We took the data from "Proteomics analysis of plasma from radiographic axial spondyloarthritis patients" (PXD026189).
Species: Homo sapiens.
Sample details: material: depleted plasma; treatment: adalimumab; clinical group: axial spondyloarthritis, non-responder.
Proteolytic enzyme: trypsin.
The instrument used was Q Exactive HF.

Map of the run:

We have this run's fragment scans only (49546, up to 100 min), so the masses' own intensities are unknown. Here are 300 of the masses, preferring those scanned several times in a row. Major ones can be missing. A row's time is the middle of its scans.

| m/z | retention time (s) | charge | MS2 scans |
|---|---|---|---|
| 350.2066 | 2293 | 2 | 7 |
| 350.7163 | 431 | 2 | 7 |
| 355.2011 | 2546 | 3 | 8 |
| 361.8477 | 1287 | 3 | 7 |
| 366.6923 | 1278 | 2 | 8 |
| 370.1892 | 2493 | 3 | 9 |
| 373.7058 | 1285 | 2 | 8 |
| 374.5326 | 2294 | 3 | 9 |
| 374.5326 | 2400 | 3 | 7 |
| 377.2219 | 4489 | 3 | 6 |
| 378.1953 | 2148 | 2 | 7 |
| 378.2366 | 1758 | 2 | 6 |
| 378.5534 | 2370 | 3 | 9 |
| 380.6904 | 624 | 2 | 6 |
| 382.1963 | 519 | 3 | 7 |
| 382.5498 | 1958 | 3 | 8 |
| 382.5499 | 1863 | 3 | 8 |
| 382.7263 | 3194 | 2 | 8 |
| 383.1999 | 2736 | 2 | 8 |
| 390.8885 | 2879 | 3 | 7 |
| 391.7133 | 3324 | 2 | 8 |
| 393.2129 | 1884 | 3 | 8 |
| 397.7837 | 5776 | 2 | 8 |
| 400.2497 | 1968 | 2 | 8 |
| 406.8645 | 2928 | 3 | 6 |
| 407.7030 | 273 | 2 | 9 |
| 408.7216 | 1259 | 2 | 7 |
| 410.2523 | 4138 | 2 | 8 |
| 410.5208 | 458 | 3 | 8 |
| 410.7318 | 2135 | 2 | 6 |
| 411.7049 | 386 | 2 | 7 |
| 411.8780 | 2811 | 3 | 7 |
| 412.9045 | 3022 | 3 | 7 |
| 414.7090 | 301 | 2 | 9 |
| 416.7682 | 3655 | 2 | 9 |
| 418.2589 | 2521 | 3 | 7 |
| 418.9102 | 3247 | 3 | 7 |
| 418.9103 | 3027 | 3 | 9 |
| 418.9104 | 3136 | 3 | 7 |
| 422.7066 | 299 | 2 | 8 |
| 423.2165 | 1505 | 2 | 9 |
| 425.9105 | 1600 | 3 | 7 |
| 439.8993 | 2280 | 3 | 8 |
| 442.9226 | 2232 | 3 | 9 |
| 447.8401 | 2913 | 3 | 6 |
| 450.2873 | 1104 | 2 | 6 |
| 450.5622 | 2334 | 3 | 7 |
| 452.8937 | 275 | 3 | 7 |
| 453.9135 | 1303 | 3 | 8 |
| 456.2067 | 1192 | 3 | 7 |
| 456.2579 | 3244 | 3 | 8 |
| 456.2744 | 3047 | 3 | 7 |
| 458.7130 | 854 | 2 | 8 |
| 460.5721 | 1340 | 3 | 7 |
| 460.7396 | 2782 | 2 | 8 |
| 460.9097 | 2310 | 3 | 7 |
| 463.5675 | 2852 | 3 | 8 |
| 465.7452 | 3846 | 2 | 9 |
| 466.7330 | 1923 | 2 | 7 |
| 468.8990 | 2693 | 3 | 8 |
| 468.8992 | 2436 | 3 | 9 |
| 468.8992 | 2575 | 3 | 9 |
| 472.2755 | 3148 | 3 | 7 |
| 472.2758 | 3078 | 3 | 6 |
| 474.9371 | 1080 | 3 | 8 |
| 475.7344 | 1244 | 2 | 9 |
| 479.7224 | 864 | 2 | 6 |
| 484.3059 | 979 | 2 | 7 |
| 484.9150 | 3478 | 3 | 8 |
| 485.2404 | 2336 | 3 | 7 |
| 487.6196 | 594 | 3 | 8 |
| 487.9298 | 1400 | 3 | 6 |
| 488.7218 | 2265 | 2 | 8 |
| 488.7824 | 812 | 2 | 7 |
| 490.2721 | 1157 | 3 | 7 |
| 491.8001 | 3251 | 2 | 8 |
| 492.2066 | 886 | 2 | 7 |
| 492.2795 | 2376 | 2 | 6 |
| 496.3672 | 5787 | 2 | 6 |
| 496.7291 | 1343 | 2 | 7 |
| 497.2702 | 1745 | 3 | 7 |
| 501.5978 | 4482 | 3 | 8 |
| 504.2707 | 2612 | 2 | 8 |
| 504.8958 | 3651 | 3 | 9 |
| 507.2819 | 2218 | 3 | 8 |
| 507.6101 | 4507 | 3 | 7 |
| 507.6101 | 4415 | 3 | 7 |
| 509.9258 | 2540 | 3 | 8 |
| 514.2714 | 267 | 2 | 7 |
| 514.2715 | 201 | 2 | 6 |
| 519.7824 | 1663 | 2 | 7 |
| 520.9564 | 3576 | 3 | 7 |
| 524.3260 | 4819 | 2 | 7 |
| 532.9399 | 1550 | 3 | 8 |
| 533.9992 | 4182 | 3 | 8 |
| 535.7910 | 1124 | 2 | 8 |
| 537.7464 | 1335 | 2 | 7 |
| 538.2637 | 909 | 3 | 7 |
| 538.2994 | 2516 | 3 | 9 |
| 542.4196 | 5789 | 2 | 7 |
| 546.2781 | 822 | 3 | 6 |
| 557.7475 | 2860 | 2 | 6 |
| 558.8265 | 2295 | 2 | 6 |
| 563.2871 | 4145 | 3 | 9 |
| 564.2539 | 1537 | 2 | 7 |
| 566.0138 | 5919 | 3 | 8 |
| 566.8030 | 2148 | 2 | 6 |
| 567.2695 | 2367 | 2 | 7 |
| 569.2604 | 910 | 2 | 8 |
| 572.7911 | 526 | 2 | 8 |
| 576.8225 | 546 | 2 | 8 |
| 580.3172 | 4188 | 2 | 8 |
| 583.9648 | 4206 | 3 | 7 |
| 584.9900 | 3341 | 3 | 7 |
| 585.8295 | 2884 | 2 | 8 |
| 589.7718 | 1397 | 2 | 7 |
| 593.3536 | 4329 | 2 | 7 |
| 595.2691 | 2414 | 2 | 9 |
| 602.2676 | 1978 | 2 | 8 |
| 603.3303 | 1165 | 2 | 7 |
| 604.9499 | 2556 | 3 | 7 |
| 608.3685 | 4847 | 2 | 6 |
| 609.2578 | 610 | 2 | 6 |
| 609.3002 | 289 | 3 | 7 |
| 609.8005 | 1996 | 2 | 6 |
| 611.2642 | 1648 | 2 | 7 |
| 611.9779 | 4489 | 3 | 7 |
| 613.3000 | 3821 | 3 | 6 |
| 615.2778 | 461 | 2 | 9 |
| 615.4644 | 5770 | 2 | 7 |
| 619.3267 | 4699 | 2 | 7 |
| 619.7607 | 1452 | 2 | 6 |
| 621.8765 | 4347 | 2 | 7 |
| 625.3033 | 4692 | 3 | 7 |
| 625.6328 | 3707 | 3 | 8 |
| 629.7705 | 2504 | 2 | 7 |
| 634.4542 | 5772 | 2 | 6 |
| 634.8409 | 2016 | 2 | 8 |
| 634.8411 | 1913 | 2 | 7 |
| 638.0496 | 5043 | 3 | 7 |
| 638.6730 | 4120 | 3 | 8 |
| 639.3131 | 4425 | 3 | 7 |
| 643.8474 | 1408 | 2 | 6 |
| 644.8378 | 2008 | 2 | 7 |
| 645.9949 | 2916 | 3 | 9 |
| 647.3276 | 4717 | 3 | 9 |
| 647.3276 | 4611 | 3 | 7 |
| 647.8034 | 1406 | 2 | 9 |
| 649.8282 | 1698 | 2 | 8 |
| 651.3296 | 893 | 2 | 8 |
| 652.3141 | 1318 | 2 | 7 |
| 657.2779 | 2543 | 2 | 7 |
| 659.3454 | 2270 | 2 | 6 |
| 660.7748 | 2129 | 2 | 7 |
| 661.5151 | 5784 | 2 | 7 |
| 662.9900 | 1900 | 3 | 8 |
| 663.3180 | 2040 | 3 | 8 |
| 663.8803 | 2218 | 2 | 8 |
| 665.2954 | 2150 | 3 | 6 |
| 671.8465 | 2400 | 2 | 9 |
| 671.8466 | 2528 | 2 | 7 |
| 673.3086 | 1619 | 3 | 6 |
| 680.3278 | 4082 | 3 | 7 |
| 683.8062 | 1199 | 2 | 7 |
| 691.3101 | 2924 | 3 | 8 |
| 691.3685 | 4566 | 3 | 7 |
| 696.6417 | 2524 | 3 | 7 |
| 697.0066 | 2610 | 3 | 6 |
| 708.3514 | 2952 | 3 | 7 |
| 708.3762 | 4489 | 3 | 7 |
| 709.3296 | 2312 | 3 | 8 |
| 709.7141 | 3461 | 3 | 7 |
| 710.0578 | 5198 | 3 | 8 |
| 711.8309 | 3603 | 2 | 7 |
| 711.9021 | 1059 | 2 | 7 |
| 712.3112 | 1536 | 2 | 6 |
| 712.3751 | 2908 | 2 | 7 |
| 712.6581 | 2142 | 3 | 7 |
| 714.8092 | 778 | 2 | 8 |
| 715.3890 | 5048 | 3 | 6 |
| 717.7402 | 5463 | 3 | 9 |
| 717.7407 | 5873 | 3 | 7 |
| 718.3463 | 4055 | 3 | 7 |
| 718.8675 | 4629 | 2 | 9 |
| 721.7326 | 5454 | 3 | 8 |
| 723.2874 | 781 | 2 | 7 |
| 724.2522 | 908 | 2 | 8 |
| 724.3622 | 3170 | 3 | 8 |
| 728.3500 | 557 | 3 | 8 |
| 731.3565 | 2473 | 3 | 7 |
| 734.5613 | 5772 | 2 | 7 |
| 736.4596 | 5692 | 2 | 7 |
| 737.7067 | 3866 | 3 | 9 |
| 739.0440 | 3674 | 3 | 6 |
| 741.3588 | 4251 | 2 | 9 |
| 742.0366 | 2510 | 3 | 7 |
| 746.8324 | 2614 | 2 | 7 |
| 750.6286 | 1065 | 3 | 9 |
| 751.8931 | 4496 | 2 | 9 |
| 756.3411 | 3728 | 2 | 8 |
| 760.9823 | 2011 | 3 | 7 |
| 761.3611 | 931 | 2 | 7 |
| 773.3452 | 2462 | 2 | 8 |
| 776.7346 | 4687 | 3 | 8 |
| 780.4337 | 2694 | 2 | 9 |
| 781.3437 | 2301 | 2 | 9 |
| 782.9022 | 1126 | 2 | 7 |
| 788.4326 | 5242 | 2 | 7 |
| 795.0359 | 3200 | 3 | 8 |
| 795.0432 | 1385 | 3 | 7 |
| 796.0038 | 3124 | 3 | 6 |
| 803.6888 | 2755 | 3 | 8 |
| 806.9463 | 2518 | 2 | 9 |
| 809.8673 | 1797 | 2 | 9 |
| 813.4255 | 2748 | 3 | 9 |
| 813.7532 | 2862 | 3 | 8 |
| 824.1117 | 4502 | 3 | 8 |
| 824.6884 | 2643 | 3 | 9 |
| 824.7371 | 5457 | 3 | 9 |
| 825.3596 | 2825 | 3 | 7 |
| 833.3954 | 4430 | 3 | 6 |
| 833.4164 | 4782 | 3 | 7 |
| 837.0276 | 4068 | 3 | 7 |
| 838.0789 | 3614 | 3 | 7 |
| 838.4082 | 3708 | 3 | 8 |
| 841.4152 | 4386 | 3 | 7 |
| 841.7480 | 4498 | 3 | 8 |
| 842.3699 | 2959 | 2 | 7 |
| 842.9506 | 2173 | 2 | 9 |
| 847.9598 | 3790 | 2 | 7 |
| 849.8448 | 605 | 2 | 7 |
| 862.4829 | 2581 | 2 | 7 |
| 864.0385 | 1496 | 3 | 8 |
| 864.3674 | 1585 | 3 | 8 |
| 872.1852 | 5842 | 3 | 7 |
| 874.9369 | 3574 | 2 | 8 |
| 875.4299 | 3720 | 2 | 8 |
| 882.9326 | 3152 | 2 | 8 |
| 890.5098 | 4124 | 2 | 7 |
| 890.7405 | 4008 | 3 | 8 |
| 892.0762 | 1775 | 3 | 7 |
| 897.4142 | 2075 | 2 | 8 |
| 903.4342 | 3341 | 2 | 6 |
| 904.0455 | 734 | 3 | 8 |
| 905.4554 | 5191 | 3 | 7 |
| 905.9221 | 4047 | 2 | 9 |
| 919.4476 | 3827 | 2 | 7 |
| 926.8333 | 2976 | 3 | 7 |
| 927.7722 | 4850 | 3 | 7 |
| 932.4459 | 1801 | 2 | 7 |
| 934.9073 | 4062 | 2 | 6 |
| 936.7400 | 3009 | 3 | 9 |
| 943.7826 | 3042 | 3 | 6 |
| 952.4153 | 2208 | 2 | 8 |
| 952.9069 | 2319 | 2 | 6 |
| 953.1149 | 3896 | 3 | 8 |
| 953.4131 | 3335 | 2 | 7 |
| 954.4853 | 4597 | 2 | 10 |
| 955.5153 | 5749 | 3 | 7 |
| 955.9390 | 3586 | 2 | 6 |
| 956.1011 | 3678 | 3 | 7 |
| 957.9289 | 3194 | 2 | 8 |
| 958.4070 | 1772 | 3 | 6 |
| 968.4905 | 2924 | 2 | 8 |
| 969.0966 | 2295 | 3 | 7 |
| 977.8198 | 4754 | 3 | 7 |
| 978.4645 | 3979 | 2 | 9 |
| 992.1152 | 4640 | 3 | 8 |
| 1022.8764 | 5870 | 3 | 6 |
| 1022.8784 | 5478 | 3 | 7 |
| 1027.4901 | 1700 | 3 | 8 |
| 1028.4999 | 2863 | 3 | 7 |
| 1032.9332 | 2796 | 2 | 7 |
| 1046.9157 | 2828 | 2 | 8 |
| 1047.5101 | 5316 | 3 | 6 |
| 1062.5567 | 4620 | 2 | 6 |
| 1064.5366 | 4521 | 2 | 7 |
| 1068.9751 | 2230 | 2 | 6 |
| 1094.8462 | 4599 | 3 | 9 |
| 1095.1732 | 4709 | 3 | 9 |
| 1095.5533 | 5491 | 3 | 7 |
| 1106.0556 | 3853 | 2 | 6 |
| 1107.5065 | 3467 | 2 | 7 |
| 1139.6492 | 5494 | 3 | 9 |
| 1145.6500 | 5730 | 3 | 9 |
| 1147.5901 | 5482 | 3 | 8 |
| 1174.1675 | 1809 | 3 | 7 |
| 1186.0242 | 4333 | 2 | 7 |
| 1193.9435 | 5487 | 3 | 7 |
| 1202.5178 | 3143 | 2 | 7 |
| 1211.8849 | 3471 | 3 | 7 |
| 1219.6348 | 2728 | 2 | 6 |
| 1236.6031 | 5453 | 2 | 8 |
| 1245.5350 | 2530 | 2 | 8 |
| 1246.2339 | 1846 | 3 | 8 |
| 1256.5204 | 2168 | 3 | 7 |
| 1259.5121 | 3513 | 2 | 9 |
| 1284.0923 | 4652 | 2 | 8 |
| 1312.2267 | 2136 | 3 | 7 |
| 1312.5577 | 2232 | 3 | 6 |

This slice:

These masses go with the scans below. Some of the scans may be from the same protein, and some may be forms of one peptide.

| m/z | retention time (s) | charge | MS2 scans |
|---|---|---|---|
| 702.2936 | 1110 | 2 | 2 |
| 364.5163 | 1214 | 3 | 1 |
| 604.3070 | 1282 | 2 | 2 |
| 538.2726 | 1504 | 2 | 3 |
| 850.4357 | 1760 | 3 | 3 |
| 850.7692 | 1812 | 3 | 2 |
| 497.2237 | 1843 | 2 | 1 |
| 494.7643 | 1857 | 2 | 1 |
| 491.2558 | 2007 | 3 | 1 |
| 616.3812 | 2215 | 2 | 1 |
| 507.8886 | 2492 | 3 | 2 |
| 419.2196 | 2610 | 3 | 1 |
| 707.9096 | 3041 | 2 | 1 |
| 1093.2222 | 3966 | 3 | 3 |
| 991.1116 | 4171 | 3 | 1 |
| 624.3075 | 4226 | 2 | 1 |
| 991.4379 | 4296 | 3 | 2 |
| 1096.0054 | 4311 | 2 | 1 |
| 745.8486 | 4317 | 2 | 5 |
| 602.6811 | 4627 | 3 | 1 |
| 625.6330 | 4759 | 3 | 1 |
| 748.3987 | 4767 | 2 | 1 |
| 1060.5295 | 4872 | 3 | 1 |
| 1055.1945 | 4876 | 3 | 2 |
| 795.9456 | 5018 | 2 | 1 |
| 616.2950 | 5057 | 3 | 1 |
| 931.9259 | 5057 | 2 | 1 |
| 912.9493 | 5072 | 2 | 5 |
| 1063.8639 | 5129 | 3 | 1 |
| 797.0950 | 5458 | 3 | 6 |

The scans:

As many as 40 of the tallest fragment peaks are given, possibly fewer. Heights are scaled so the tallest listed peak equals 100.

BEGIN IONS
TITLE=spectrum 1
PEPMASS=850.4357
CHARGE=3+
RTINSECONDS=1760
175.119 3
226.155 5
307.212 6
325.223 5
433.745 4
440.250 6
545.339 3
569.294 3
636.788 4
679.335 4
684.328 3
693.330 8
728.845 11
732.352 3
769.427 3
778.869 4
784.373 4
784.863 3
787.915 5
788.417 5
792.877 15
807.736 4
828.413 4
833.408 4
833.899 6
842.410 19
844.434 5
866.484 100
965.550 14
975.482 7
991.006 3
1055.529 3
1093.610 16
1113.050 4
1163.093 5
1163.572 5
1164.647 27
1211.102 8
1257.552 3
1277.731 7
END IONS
Proposed peptide: KPVDEYKDC[Carbamidomethyl]HLAQVPSHTVVAR
Posterior probability: 99%
Close rivals: none
Protein: Serotransferrin (TF, P02787)
Peak labels: y1 = 175.119; b2 = 226.155; b3-18 = 307.212; b3 = 325.223; y8(2+) = 433.745; b4 = 440.250; y5 = 545.339; b5 = 569.294; b10(2+) = 636.788; b11-18(2+) = 684.328; b11(2+) = 693.330; b12(2+) = 728.845; b6 = 732.352; y7 = 769.427; y14(2+) = 787.915; y14(2+) iso1 = 788.417; b13(2+) = 792.877; y21(3+) = 807.736; b14-18(2+) = 833.408; b14-17(2+) = 833.899; b14(2+) = 842.410; p-18(3+) = 844.434; y8 = 866.484; y9 = 965.550; b8 = 975.482; y17(2+) = 991.006; y18(2+) = 1055.529; y10 = 1093.610; y19(2+) = 1113.050; y11 = 1164.647; y21(2+) = 1211.102; y12 = 1277.731

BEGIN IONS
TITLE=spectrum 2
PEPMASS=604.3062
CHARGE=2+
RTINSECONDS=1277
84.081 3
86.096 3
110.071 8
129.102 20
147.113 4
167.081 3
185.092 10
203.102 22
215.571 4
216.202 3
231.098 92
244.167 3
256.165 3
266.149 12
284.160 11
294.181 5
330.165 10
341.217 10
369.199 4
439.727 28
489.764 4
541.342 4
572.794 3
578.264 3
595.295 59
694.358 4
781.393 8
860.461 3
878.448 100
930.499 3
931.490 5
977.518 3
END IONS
Proposed peptide: TEVPSVPEHGR
Posterior probability: 99%
Close rivals: none
Protein: Alpha-2-macroglobulin (A2M, P01023)
Peak labels: H immonium = 110.071; PS-18 internal = 167.081; PS internal = 185.092; a2 = 203.102; b2 = 231.098; VPS-18 internal = 266.149; VPS internal = 284.160; b3 = 330.165; y3 = 369.199; y8(2+) = 439.727; y5-17 = 578.264; y5 = 595.295; y6 = 694.358; y7 = 781.393; y8 = 878.448; y9 = 977.518

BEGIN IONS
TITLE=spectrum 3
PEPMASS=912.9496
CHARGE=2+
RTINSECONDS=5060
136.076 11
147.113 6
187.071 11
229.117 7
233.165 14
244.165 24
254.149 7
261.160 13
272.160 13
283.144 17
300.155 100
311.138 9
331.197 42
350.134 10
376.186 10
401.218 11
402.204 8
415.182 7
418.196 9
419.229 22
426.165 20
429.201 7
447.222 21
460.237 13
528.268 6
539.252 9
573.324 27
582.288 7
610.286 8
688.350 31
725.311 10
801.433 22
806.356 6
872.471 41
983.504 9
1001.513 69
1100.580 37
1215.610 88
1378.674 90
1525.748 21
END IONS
Proposed peptide: ADLFYDVEALDLESPK
Posterior probability: 99%
Close rivals: none
Protein: Histidine-rich glycoprotein (HRG, P04196)
Peak labels: Y immonium = 136.076; y1 = 147.113; b2 = 187.071; DL internal = 229.117; LF-28 internal = 233.165; y2 = 244.165; LF internal = 261.160; a3 = 272.160; FY-28 internal = 283.144; b3 = 300.155; FY internal = 311.138; y3 = 331.197; DLF internal = 376.186; DVEA internal = 415.182; a4 = 419.229; FYD internal = 426.165; b4 = 447.222; y4 = 460.237; DLFY internal = 539.252; y5 = 573.324; a5 = 582.288; b5 = 610.286; y6 = 688.350; b6 = 725.311; y7 = 801.433; y8 = 872.471; y9-18 = 983.504; y9 = 1001.513; y10 = 1100.580; y11 = 1215.610; y12 = 1378.674; y13 = 1525.748

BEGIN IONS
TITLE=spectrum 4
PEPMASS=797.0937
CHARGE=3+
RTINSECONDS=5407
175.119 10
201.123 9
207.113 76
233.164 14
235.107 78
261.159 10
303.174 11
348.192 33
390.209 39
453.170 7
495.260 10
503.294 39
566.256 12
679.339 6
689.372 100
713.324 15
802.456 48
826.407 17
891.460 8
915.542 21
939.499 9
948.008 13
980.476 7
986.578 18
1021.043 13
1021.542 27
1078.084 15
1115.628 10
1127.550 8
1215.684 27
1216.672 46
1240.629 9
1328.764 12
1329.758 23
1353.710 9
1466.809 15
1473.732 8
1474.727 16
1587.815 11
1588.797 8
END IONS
Proposed peptide: AYIFIDEAHITQ[Deamidated]ALIWLSQR
Posterior probability: 98%
Close rivals: none
Protein: Alpha-2-macroglobulin (A2M, P01023)
Peak labels: y1 = 175.119; LS internal = 201.123; a2 = 207.113; IF-28 internal = 233.164; b2 = 235.107; IF internal = 261.159; y2 = 303.174; b3 = 348.192; y3 = 390.209; DEAH internal = 453.170; b4 = 495.260; y4 = 503.294; y5 = 689.372; y6 = 802.456; y15(2+) = 891.460; y7 = 915.542; y16-17(2+) = 939.499; y16(2+) = 948.008; y8 = 986.578; y17(2+) = 1021.542; y18(2+) = 1078.084; y9 = 1115.628; y10 = 1216.672; y11 = 1329.758; y12 = 1466.809; b13 = 1474.727; b14 = 1587.815

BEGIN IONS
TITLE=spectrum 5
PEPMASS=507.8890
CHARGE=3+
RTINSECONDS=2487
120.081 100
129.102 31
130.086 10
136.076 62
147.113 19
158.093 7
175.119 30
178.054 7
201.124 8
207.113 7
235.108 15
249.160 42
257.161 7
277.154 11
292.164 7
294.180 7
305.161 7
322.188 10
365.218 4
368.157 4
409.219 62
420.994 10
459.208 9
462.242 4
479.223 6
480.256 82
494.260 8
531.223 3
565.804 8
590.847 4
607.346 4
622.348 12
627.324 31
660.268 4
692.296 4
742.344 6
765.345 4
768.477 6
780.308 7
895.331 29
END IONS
Proposed peptide: YKEEN[Deamidated]DDFASFR
Posterior probability: 95%
Close rivals: none
Protein: Histidine-rich glycoprotein (HRG, P04196)
Peak labels: F immonium = 120.081; Y immonium = 136.076; y1-17 = 158.093; y1 = 175.119; SF-28 internal = 207.113; SF internal = 235.108; b2 = 292.164; y2-17 = 305.161; y2 = 322.188; y3 = 409.219; y4-18 = 462.242; y4 = 480.256; y5 = 627.324; y6 = 742.344; b6 = 780.308; b7 = 895.331

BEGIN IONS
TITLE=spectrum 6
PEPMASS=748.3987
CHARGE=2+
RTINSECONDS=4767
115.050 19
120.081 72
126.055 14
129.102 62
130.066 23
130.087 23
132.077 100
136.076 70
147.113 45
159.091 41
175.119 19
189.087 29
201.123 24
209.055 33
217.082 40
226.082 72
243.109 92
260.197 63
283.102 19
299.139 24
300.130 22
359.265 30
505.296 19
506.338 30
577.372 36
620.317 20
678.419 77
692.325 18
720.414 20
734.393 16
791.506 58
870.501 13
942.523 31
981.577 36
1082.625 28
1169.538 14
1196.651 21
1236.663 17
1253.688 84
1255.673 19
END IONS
Proposed peptide: NQGNTW[Trp->Kynurenin]LTAFVLK
Posterior probability: 90%
Close rivals: none
Protein: Alpha-2-macroglobulin (A2M, P01023) (or a close relative)
Peak labels: F immonium = 120.081; y1-18 = 129.102; y1-17 = 130.087; y1 = 147.113; W immonium = 159.091; b2-17 = 226.082; b2 = 243.109; y2 = 260.197; b3-17 = 283.102; b3 = 300.130; y3 = 359.265; y4 = 506.338; y5 = 577.372; y6 = 678.419; y7 = 791.506; y8 = 981.577; y9 = 1082.625; y11-17 = 1236.663; y11 = 1253.688

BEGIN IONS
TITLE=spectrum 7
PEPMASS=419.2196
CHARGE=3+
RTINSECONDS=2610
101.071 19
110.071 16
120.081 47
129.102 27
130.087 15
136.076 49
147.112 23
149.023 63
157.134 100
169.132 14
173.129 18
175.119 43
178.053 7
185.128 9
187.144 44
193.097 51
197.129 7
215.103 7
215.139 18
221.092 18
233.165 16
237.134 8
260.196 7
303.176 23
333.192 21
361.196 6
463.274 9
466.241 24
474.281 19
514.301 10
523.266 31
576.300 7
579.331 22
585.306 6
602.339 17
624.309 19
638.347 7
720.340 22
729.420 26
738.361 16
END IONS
Proposed peptide: AIGYLNTGYQR
Posterior probability: 99%
Close rivals: none
Protein: Alpha-2-macroglobulin (A2M, P01023)
Peak labels: Q immonium = 101.071; Y immonium = 136.076; a2 = 157.134; y1 = 175.119; b2 = 185.128; y2 = 303.176; y3 = 466.241; y4 = 523.266; y5 = 624.309; y6-18 = 720.340; y6 = 738.361

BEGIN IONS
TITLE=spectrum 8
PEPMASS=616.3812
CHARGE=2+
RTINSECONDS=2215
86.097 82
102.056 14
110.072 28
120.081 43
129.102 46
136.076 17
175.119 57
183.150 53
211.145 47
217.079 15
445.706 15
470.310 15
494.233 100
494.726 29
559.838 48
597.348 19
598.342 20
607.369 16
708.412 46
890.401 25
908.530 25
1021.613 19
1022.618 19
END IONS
Proposed peptide: IPLTVTHPVVR
Posterior probability: 99%
Close rivals: none
Protein: Alpha-2-macroglobulin (A2M, P01023)
Peak labels: L/I immonium = 86.097; H immonium = 110.072; y1 = 175.119; a2 = 183.150; b2 = 211.145; y4 = 470.310; y10(2+) = 559.838; y5 = 607.369; y6 = 708.412; y8 = 908.530; y9 = 1021.613; y9 iso1 = 1022.618

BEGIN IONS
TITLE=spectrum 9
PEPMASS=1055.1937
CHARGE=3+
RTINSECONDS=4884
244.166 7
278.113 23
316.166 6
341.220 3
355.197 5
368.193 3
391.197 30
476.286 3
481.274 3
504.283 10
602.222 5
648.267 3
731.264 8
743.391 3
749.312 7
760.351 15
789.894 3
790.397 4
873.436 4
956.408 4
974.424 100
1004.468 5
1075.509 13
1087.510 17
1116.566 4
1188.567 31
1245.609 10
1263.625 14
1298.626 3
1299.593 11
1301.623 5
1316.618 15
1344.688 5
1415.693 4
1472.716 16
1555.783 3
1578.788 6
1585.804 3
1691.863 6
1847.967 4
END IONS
Proposed peptide: YNILPEKEEFPFALGVQTLPQTC[Carbamidomethyl]DEPK
Posterior probability: 99%
Close rivals: none
Protein: Alpha-2-macroglobulin (A2M, P01023)
Peak labels: y2 = 244.166; b2 = 278.113; PFA internal = 316.166; NIL internal = 341.220; y3-18 = 355.197; b3 = 391.197; a4 = 476.286; b4 = 504.283; PQTC[Carbamidomethyl]D internal = 602.222; y5 = 648.267; PQTC[Carbamidomethyl]DE internal = 731.264; y6 = 749.312; PEKEEF internal = 760.351; b13(2+) = 789.894; b13(2+) iso1 = 790.397; y8-18 = 956.408; y8 = 974.424; y9 = 1087.510; b9 = 1116.566; y10 = 1188.567; b10-18 = 1245.609; b10 = 1263.625; y11-18 = 1298.626; y11-17 = 1299.593; y11 = 1316.618; y12 = 1415.693; y13 = 1472.716; b13 = 1578.788; y14 = 1585.804; b14 = 1691.863; b16 = 1847.967

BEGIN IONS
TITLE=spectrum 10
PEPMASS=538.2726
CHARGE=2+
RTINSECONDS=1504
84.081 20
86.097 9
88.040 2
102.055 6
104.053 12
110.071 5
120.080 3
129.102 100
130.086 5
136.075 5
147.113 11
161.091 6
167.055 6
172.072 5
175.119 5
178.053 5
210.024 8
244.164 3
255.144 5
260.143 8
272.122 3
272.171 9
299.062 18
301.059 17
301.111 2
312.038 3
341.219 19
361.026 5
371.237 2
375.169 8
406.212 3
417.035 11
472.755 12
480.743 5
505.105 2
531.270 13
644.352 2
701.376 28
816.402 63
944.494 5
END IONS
Proposed peptide: MKDGLC[Carbamidomethyl]VPR
Posterior probability: 99%
Close rivals: none
Protein: Apolipoprotein M (APOM, O95445)
Peak labels: K-17 immonium = 84.081; L/I immonium = 86.097; D immonium = 88.040; M immonium = 104.053; y1 = 175.119; y2-17 = 255.144; b2 = 260.143; y2 = 272.171; y3 = 371.237; b3 = 375.169; y8(2+) = 472.755; y4 = 531.270; y5 = 644.352; y6 = 701.376; y7 = 816.402; y8 = 944.494

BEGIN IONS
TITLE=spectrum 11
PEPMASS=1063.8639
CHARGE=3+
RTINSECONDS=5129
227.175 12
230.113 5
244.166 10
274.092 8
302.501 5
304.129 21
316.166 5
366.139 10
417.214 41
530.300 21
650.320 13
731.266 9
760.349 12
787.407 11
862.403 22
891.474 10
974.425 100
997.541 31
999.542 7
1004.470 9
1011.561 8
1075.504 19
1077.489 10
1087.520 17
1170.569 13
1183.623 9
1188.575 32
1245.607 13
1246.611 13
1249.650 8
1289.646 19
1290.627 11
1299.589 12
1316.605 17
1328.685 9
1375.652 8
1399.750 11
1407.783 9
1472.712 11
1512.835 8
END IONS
Proposed peptide: [Delta:H(2)C(2)]-YNILPEKEEFPFALGVQTLPQTC[Carbamidomethyl]DEPK
Posterior probability: 40%
Close rivals: none
Protein: Alpha-2-macroglobulin (A2M, P01023), if the peptide is right
Peak labels: IL internal = 227.175; QT internal = 230.113; y2 = 244.166; b2 = 304.129; PFA internal = 316.166; b3 = 417.214; b4 = 530.300; PQTC[Carbamidomethyl]DE internal = 731.266; PEKEEF internal = 760.349; y8 = 974.425; y9 = 1087.520; y10-18 = 1170.569; y10 = 1188.575; b10 = 1289.646; y11-17 = 1299.589; y11 = 1316.605; y13 = 1472.712

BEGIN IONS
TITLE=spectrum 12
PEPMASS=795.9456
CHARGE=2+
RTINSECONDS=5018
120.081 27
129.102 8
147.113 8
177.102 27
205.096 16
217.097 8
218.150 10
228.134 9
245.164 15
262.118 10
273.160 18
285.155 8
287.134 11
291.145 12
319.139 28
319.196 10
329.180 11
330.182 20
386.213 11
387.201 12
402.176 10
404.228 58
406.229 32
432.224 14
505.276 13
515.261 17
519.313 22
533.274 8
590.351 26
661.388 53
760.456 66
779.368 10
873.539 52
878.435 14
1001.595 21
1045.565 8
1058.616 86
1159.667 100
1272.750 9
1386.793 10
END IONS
Proposed peptide: GFGGLTGQIVAALSTAK
Posterior probability: 99%
Close rivals: none
Protein: Proteoglycan 4 (PRG4, Q92954)
Peak labels: F immonium = 120.081; y1-18 = 129.102; y1 = 147.113; a2 = 177.102; b2 = 205.096; y2 = 218.150; GGL internal = 228.134; b3 = 262.118; TGQ internal = 287.134; a4 = 291.145; b4 = 319.139; y3 = 319.196; GGLT internal = 329.180; a5 = 404.228; y4 = 406.229; b5 = 432.224; a6 = 505.276; b6-18 = 515.261; y5 = 519.313; b6 = 533.274; y6 = 590.351; y7 = 661.388; y8 = 760.456; y9 = 873.539; y10 = 1001.595; y11 = 1058.616; y12 = 1159.667; y13 = 1272.750; y15 = 1386.793

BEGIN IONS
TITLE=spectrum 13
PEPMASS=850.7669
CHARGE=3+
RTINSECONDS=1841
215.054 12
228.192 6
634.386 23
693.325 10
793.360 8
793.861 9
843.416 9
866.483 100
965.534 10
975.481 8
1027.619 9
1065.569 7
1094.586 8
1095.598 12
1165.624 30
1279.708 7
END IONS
Against scan 1, this peptide measures about 0.99 Da heavier. Shared peaks include that scan's b8, b11(2+), y8 and y9. Shifted by that mass, divided by the ion's charge: that scan's b13(2+) to 793.360, y10 to 1094.586, y11 to 1165.624.
Proposed peptide: KPVDEYKDC[Carbamidomethyl]HLAQ[Deamidated]VPSHTVVAR
Posterior probability: 60%
Close rivals: none
Protein: Serotransferrin (TF, P02787), if the peptide is right
Peak labels: b11(2+) = 693.325; b13(2+) = 793.360; b13(2+) iso1 = 793.861; b7-17 = 843.416; y8 = 866.483; y9 = 965.534; b8 = 975.481; y10 = 1094.586; y11 = 1165.624

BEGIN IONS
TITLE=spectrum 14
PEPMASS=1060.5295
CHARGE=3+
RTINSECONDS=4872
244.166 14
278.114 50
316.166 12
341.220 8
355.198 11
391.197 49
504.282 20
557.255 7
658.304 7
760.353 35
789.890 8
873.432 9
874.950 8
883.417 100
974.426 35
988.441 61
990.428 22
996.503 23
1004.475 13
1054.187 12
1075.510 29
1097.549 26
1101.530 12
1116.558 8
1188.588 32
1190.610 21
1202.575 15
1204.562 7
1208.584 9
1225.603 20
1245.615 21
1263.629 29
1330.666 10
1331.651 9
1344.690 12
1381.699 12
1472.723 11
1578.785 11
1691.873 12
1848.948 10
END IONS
Proposed peptide: no confident match

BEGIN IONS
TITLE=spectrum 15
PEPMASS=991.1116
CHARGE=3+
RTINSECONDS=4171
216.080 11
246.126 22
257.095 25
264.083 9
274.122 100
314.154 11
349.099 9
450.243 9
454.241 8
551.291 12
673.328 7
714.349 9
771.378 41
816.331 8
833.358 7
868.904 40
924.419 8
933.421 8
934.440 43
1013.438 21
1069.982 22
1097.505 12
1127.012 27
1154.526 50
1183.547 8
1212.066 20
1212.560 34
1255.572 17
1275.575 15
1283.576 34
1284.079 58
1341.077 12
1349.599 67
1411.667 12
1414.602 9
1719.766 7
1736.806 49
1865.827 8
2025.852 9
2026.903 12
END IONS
Proposed peptide: LC[Carbamidomethyl]MGSGLNLC[Carbamidomethyl]EPNNKEGYYGYTGAFR
Posterior probability: 99%
Close rivals: none
Protein: Serotransferrin (TF, P02787)
Peak labels: a2 = 246.126; b2 = 274.122; C[Carbamidomethyl]MG internal = 349.099; y4 = 450.243; PNNK internal = 454.241; y5 = 551.291; y6 = 714.349; y7 = 771.378; b8-17 = 816.331; b8 = 833.358; y15(2+) = 868.904; y16-18(2+) = 924.419; y16(2+) = 933.421; y8 = 934.440; y17(2+) = 1013.438; y18(2+) = 1069.982; y9 = 1097.505; y19(2+) = 1127.012; y10 = 1154.526; y20(2+) = 1183.547; y21(2+) = 1212.066; y21(2+) iso1 = 1212.560; y22(2+) = 1255.572; y23-17(2+) = 1275.575; y11 = 1283.576; y23(2+) = 1284.079; y24-17(2+) = 1341.077; y24(2+) = 1349.599; y12 = 1411.667; y15-17 = 1719.766; y15 = 1736.806; y16 = 1865.827; y17 = 2025.852

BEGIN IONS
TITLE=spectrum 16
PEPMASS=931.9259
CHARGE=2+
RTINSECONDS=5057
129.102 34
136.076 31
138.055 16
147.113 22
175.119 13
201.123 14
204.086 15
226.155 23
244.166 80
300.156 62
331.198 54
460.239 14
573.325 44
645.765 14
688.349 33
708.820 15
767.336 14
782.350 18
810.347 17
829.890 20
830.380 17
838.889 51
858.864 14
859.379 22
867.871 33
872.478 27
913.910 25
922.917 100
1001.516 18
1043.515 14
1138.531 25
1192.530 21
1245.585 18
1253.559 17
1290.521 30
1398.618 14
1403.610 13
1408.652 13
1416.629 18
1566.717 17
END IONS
Relative to scan 3, this peptide measures about 37.95 Da heavier. Shared peaks include scan 3's b3, y1, y2, y3, y4, y5, y6 and y8. Moved by the same mass: that scan's y10 to 1138.531, y11 to 1253.559, y12 to 1416.629.
Proposed peptide: ADLFYDVEALDLESPK and a potassium ion in place of a proton (+37.956 Da), position not fixed by the fragments
Posterior probability: 90%
Close rivals: none
Protein: Histidine-rich glycoprotein (HRG, P04196)
Peak labels: y1-18 = 129.102; Y immonium = 136.076; y1 = 147.113; y2-18 = 226.155; y2 = 244.166; b3 = 300.156; y3 = 331.198; y4 = 460.239; y5 = 573.325; y6 = 688.349; y12(2+) = 708.820; y13(2+) = 782.350; y14-18(2+) = 829.890; y14-17(2+) = 830.380; y14(2+) = 838.889; y8 = 872.478; p-18(2+) = 922.917; y10 = 1138.531; y11 = 1253.559; b11 = 1290.521; y12-18 = 1398.618; b12 = 1403.610; y12 = 1416.629

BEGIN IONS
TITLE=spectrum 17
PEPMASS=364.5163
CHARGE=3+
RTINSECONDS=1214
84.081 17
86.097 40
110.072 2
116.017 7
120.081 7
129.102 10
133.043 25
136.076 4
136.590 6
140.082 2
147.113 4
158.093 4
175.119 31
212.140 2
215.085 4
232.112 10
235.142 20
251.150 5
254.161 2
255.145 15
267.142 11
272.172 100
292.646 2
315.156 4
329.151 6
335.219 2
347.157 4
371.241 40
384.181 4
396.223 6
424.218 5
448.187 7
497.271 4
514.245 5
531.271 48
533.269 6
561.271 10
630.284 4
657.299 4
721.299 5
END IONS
Compared with scan 10, this peptide measures about 16.00 Da heavier. The peaks in common include that scan's y1, y2, y3 and y4.
Proposed peptide: M[Oxidation]KDGLC[Carbamidomethyl]VPR
Posterior probability: 99%
Close rivals: none
Protein: Apolipoprotein M (APOM, O95445)
Peak labels: K-17 immonium = 84.081; L/I immonium = 86.097; C(cam) immonium = 133.043; y2(2+) = 136.590; y1-17 = 158.093; y1 = 175.119; b2-64 = 212.140; y2-18 = 254.161; y2-17 = 255.145; y2 = 272.172; y3 = 371.241; b4 = 448.187; b5-64 = 497.271; y4-17 = 514.245; y4 = 531.271; b5 = 561.271; b6-64 = 657.299; b6 = 721.299

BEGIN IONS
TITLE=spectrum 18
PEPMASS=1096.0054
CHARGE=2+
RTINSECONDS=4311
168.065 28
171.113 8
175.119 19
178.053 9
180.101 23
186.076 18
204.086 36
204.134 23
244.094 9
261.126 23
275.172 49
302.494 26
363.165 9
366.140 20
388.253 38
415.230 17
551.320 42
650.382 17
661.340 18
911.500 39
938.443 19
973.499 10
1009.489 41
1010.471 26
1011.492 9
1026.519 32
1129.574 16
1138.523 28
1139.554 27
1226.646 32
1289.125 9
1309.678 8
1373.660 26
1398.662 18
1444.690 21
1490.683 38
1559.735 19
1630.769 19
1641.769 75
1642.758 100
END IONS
Proposed peptide: IM[Oxidation]NGEADAM[Oxidation]SLDGGFVYIAGK
Posterior probability: 99%
Close rivals: none
Protein: Serotransferrin (TF, P02787)
Peak labels: y2 = 204.134; b2 = 261.126; y3 = 275.172; y4 = 388.253; y5 = 551.320; y6 = 650.382; y9 = 911.500; y10-17 = 1009.489; y10 = 1026.519; y12 = 1226.646; y13-64 = 1309.678; y13 = 1373.660; y14 = 1444.690; y15 = 1559.735; y16 = 1630.769

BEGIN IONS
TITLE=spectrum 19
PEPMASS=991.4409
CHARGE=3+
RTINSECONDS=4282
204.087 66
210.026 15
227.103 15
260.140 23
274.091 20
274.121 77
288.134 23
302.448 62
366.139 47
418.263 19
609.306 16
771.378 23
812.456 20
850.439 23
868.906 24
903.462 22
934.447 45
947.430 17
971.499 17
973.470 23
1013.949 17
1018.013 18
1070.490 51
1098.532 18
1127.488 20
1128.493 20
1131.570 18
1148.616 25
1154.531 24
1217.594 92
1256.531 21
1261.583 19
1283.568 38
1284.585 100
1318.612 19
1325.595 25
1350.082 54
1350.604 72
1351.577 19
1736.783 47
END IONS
Against scan 15, the neutral mass is about 0.99 Da heavier. Recurring here: that scan's b2, y7, y8, y10, y11, y15 and y15(2+). Moved by the same mass, divided by the ion's charge: scan 15's y19(2+) to 1127.488, y23(2+) to 1284.585, y24(2+) to 1350.082.
Proposed peptide: LC[Carbamidomethyl]MGSGLN[Deamidated]LC[Carbamidomethyl]EPNNKEGYYGYTGAFR
Posterior probability: 75%
Close rivals: none
Protein: Serotransferrin (TF, P02787), if the peptide is right
Peak labels: b2 = 274.121; y7 = 771.378; y15(2+) = 868.906; y8 = 934.447; b9 = 947.430; y19(2+) = 1127.488; y10 = 1154.531; y11 = 1283.568; y23(2+) = 1284.585; y24(2+) = 1350.082; y15 = 1736.783

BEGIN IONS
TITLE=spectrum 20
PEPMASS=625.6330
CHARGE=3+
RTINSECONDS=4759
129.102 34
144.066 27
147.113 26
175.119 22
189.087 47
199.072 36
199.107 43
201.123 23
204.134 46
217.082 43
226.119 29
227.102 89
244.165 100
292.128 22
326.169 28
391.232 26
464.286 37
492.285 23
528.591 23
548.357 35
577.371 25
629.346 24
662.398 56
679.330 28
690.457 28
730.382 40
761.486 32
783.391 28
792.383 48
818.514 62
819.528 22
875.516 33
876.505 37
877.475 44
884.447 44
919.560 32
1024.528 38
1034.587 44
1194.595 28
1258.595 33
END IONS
Proposed peptide: SGFPQ[Deamidated]VSM[Oxidation]FFTHTFPK
Posterior probability: 95%
Close rivals: none
Protein: Histidine-rich glycoprotein (HRG, P04196)
Peak labels: y1-18 = 129.102; y1 = 147.113; y2 = 244.165; b3 = 292.128; PQ[Deamidated]V internal = 326.169; y3 = 391.232; y4 = 492.285; y13(3+) = 528.591; y5 = 629.346; y11(2+) = 679.330; y6 = 730.382; y13-18(2+) = 783.391; y13(2+) = 792.383; y8 = 1024.528; y10-64 = 1194.595; y10 = 1258.595

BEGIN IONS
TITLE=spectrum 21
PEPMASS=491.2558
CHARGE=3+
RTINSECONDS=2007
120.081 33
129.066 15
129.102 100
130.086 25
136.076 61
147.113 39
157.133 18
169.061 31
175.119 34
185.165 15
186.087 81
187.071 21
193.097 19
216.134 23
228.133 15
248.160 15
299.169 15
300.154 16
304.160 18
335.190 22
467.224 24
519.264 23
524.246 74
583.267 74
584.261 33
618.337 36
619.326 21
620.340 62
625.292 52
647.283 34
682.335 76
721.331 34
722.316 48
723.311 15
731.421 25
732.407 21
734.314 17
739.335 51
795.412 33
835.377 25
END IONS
Proposed peptide: SKAIGYLNTGYQ[Deamidated]R
Posterior probability: 98%
Close rivals: none
Protein: Alpha-2-macroglobulin (A2M, P01023)
Peak labels: Y immonium = 136.076; y1 = 175.119; b2 = 216.134; y2 = 304.160; y3 = 467.224; y4 = 524.246; b6 = 620.340; y5 = 625.292; y6-18 = 721.331; y6 = 739.335

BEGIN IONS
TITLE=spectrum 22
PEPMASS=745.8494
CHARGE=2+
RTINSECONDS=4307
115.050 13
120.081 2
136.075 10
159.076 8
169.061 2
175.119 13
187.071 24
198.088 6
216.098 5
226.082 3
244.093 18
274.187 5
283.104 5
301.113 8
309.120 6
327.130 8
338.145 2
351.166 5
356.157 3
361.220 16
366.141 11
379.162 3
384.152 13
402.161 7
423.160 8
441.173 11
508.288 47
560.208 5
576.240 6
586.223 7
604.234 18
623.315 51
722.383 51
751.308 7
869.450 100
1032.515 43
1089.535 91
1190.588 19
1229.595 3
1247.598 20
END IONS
Proposed peptide: GGEGTGYFVDFSVR
Posterior probability: 99%
Close rivals: none
Protein: Histidine-rich glycoprotein (HRG, P04196)
Peak labels: b2 = 115.050; F immonium = 120.081; Y immonium = 136.075; GT internal = 159.076; GE-18 internal = 169.061; y1 = 175.119; GE internal = 187.071; a3 = 216.098; b3-18 = 226.082; b3 = 244.093; y2 = 274.187; b4-18 = 283.104; b4 = 301.113; y3 = 361.220; GTGY internal = 379.162; b5-18 = 384.152; b5 = 402.161; b6-18 = 441.173; y4 = 508.288; b7-18 = 604.234; y5 = 623.315; y6 = 722.383; b8-18 = 751.308; y7 = 869.450; y8 = 1032.515; y9 = 1089.535; y10 = 1190.588; y11-18 = 1229.595; y11 = 1247.598

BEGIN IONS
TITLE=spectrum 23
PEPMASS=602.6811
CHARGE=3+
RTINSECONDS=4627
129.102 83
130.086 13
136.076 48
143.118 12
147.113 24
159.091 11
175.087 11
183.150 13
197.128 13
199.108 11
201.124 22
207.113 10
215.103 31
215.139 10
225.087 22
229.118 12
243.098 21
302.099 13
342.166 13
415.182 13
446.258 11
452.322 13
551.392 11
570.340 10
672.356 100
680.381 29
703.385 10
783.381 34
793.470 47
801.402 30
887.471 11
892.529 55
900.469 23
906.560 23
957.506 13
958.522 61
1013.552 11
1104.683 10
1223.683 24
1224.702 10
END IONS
Proposed peptide: [Delta:H(2)C(2)]-DTVIKPLLVEPEGLEK
Posterior probability: 85%
Close rivals: none
Protein: Alpha-2-macroglobulin (A2M, P01023)
Peak labels: y1-18 = 129.102; y1-17 = 130.086; y1 = 147.113; TV internal = 201.124; a2 = 215.103; b2-18 = 225.087; VE internal = 229.118; b2 = 243.098; b3 = 342.166; y4 = 446.258; IKPL internal = 452.322; y6 = 672.356; y7-18 = 783.381; y7 = 801.402; y8 = 900.469; b8 = 906.560; y9 = 1013.552; y11 = 1223.683

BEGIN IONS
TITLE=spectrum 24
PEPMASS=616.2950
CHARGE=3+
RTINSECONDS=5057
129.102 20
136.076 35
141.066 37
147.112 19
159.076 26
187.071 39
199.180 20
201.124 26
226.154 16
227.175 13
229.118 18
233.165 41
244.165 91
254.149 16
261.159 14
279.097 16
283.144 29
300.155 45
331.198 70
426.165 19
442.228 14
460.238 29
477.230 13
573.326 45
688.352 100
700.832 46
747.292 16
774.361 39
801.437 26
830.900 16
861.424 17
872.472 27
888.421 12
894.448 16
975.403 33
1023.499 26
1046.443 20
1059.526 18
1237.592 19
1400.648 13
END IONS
Against scan 3, the neutral mass is about 21.98 Da heavier. The peaks in common include scan 3's y1, y2, y3, y4, y5, y6, y7 and y8. Moved by the same mass: that scan's b6 to 747.292, y11 to 1237.592, y12 to 1400.648.
Proposed peptide: ADLFYDVEALDLESPK, carrying a sodium ion in place of a proton (+21.982 Da) at an undetermined site
Posterior probability: 90%
Close rivals: none
Protein: Histidine-rich glycoprotein (HRG, P04196)
Peak labels: y1-18 = 129.102; Y immonium = 136.076; y1 = 147.112; a2 = 159.076; b2 = 187.071; DL-28 internal = 201.124; y2-18 = 226.154; DL internal = 229.118; LF-28 internal = 233.165; y2 = 244.165; LF internal = 261.159; b3 = 300.155; y3 = 331.198; y4-18 = 442.228; y4 = 460.238; y5 = 573.326; y6 = 688.352; y12(2+) = 700.832; b6 = 747.292; y13(2+) = 774.361; y7 = 801.437; y14(2+) = 830.900; y8 = 872.472; y15(2+) = 888.421; b8 = 975.403; b9 = 1046.443; y11 = 1237.592; y12 = 1400.648

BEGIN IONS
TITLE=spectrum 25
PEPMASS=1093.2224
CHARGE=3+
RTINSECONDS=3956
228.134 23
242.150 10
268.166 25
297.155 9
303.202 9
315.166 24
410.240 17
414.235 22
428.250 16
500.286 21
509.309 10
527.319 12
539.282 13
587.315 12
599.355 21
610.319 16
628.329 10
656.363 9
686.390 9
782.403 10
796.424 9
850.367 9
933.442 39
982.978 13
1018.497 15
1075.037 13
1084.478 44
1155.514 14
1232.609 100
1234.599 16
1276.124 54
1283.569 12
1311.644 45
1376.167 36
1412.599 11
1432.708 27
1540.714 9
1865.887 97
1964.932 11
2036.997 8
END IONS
Proposed peptide: VSVQLEASPAFLAVPVEKEQAPHC[Carbamidomethyl]IC[Carbamidomethyl]ANGR
Posterior probability: 99%
Close rivals: none
Protein: Alpha-2-macroglobulin (A2M, P01023)
Peak labels: VQ internal = 228.134; QL internal = 242.150; b3-18 = 268.166; QAP internal = 297.155; SVQ internal = 315.166; b4 = 414.235; SVQL internal = 428.250; PAFLA internal = 500.286; b5-18 = 509.309; b5 = 527.319; PAFLAV internal = 599.355; b6 = 656.363; b8-18 = 796.424; y7 = 850.367; y16(2+) = 933.442; y17(2+) = 982.978; y18(2+) = 1018.497; y19(2+) = 1075.037; y9 = 1084.478; y10 = 1155.514; y22(2+) = 1232.609; y23(2+) = 1276.124; y11 = 1283.569; y24(2+) = 1311.644; y25(2+) = 1376.167; y12 = 1412.599; y26(2+) = 1432.708; y13 = 1540.714; y16 = 1865.887; y17 = 1964.932

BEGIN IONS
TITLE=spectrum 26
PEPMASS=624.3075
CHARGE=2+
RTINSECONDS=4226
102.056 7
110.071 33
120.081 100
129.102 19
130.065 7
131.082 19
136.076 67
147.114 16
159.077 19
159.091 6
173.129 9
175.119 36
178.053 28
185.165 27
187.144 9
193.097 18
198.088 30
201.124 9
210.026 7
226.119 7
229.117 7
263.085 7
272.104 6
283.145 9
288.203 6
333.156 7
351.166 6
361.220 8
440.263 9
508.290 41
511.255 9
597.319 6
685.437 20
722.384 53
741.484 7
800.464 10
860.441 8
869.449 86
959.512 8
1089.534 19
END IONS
Against scan 22, the neutral mass is about 243.08 Da lighter. The peaks in common include that scan's y1, y3, y4, y6, y7 and y9. Shifted by that mass: scan 22's b5 to 159.077 (b2 here).
Proposed peptide: GTGYFVDFSVR
Posterior probability: 99%
Close rivals: none
Protein: Histidine-rich glycoprotein (HRG, P04196)
Peak labels: F immonium = 120.081; a2 = 131.082; Y immonium = 136.076; b2 = 159.077; y1 = 175.119; b3-18 = 198.088; y3 = 361.220; y4 = 508.290; y6 = 722.384; y7 = 869.449; y9 = 1089.534

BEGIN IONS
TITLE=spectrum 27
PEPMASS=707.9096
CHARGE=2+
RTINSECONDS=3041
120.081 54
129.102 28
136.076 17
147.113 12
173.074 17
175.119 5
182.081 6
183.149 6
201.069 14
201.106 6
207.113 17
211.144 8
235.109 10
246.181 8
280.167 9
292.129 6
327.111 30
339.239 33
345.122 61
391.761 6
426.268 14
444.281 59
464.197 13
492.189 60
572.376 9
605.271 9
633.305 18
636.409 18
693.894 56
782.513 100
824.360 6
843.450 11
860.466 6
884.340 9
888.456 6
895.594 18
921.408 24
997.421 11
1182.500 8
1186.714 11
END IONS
Proposed peptide: M[Oxidation]VS[Dehydrated]GFIPLKPTVK
Posterior probability: 60%
Close rivals: none
Protein: Alpha-2-macroglobulin (A2M, P01023) (or a close relative), if the peptide is right
Peak labels: F immonium = 120.081; y1-18 = 129.102; y1 = 147.113; y2 = 246.181; PLK internal = 339.239; y7(2+) = 391.761; y4-18 = 426.268; y4 = 444.281; y5 = 572.376; b6 = 633.305; PLKPTV internal = 636.409; y7 = 782.513; b8 = 843.450; y8 = 895.594

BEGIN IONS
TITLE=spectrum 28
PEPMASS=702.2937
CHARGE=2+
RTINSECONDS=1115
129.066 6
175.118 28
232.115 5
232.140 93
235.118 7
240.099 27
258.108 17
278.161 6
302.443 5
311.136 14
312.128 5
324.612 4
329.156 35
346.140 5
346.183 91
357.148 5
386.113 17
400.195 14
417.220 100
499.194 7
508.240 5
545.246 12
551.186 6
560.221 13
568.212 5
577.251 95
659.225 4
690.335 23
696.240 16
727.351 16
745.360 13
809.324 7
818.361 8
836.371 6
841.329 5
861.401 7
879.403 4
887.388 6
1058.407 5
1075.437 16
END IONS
Proposed peptide: EQAPHC[Trioxidation]IC[Carbamidomethyl]ANGR
Posterior probability: 90%
Close rivals: none
Protein: Alpha-2-macroglobulin (A2M, P01023)
Peak labels: y1 = 175.118; y2 = 232.140; PH internal = 235.118; b2-18 = 240.099; b2 = 258.108; b3-18 = 311.136; y3-17 = 329.156; y3 = 346.183; PHC[Trioxidation] internal = 386.113; y4-17 = 400.195; y4 = 417.220; PHC[Trioxidation]I internal = 499.194; b5-18 = 545.246; y5-17 = 560.221; y5 = 577.251; PHC[Trioxidation]IC[Carbamidomethyl] internal = 659.225; y6 = 690.335; b6-18 = 696.240; b7-18 = 809.324; y7 = 841.329; b9 = 1058.407; y9 = 1075.437

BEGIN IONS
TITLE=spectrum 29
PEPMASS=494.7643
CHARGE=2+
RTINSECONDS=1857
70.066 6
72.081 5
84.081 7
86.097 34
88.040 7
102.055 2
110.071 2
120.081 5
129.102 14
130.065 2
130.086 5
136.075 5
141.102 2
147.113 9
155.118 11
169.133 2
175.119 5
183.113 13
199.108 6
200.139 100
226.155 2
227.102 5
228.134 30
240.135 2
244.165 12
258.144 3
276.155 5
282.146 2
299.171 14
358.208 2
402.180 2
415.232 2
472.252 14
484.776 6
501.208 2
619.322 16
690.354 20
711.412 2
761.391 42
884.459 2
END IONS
Proposed peptide: NIAAFGGNPK
Posterior probability: 99%
Close rivals: none
Protein: Cholinesterase (BCHE, P06276)
Peak labels: P immonium = 70.066; K-17 immonium = 84.081; L/I immonium = 86.097; F immonium = 120.081; y1-18 = 129.102; y1-17 = 130.086; y1 = 147.113; a2 = 200.139; y2-18 = 226.155; b2 = 228.134; y2 = 244.165; b3-17 = 282.146; b3 = 299.171; y3 = 358.208; y4 = 415.232; y5 = 472.252; y6 = 619.322; y7 = 690.354; y8 = 761.391

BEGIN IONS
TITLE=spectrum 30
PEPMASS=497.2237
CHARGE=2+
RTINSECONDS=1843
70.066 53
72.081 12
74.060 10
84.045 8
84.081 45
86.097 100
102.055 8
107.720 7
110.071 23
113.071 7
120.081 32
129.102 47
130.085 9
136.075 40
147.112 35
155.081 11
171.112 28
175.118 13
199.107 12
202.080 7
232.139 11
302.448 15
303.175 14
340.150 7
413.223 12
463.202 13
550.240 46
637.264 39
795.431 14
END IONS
Proposed peptide: QDLSSC[Carbamidomethyl]AGR
Posterior probability: 99%
Close rivals: none
Protein: Proteoglycan 4 (PRG4, Q92954)
Peak labels: Q-17 immonium = 84.045; L/I immonium = 86.097; y1 = 175.118; y2 = 232.139; y3 = 303.175; b3-17 = 340.150; y4 = 463.202; y5 = 550.240; y6 = 637.264

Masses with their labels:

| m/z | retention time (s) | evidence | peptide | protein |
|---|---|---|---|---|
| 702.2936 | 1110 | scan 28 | EQAPHC[Trioxidation]IC[Carbamidomethyl]ANGR | A2M |
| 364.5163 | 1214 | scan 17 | M[Oxidation]KDGLC[Carbamidomethyl]VPR | APOM |
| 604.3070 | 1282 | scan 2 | TEVPSVPEHGR | A2M |
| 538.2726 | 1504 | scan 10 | MKDGLC[Carbamidomethyl]VPR | APOM |
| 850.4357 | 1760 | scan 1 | KPVDEYKDC[Carbamidomethyl]HLAQVPSHTVVAR | TF |
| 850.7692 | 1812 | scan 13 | KPVDEYKDC[Carbamidomethyl]HLAQ[Deamidated]VPSHTVVAR (uncertain) | TF, if the peptide is right |
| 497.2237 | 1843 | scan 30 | QDLSSC[Carbamidomethyl]AGR | PRG4 |
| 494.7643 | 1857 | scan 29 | NIAAFGGNPK | BCHE |
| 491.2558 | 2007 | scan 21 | SKAIGYLNTGYQ[Deamidated]R | A2M |
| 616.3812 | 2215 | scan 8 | IPLTVTHPVVR | A2M |
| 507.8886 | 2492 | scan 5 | YKEEN[Deamidated]DDFASFR | HRG |
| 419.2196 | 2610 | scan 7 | AIGYLNTGYQR | A2M |
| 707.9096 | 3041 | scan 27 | M[Oxidation]VS[Dehydrated]GFIPLKPTVK (uncertain) | A2M (or a close relative), if the peptide is right |
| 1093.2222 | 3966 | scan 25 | VSVQLEASPAFLAVPVEKEQAPHC[Carbamidomethyl]IC[Carbamidomethyl]ANGR | A2M |
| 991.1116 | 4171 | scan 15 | LC[Carbamidomethyl]MGSGLNLC[Carbamidomethyl]EPNNKEGYYGYTGAFR | TF |
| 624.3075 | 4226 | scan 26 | GTGYFVDFSVR | HRG |
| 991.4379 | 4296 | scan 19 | LC[Carbamidomethyl]MGSGLN[Deamidated]LC[Carbamidomethyl]EPNNKEGYYGYTGAFR (uncertain) | TF, if the peptide is right |
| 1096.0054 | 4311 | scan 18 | IM[Oxidation]NGEADAM[Oxidation]SLDGGFVYIAGK | TF |
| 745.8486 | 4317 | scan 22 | GGEGTGYFVDFSVR | HRG |
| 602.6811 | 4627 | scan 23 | [Delta:H(2)C(2)]-DTVIKPLLVEPEGLEK | A2M |
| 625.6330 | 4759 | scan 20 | SGFPQ[Deamidated]VSM[Oxidation]FFTHTFPK | HRG |
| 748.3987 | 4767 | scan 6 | NQGNTW[Trp->Kynurenin]LTAFVLK | A2M (or a close relative) |
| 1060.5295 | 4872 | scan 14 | no label | - |
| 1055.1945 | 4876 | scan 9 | YNILPEKEEFPFALGVQTLPQTC[Carbamidomethyl]DEPK | A2M |
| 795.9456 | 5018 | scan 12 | GFGGLTGQIVAALSTAK | PRG4 |
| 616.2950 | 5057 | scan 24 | ADLFYDVEALDLESPK with a sodium ion in place of a proton (+21.982 Da) (unlocalised) | HRG |
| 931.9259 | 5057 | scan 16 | ADLFYDVEALDLESPK + a potassium ion in place of a proton (+37.956 Da) (site open) | HRG |
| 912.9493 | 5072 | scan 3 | ADLFYDVEALDLESPK | HRG |
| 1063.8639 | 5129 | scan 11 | [Delta:H(2)C(2)]-YNILPEKEEFPFALGVQTLPQTC[Carbamidomethyl]DEPK (only a guess) | A2M, if the peptide is right |
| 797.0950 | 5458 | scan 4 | AYIFIDEAHITQ[Deamidated]ALIWLSQR | A2M |

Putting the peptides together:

- Scans 1, 15 and 18: 3 peptides of Serotransferrin (TF, P02787). These scans cover residues 252-273, 400-420 and 516-541 of its 698 residues. Scans 13 and 19 may belong here too.
- Scans 2, 4, 6, 7, 8, 9, 21, 23, 25 and 28: 10 peptides of Alpha-2-macroglobulin (A2M, P01023). These scans cover residues 824-853, 885-895, 897-912, 1002-1014, 1035-1047, 1054-1073, 1112-1122 and 1330-1356 of its 1474 residues. 1 of the peptides could also come from a close relative. Scans 11 and 27 may belong here too.
- Scans 3, 5, 16, 20, 22, 24 and 26: 5 peptides of Histidine-rich glycoprotein (HRG, P04196). These scans cover residues 165-176, 188-201, 220-235 and 510-525 of its 525 residues.
- Scans 12 and 30: 2 peptides of Proteoglycan 4 (PRG4, Q92954). These scans cover residues 25-33 and 1235-1251 of its 1404 residues.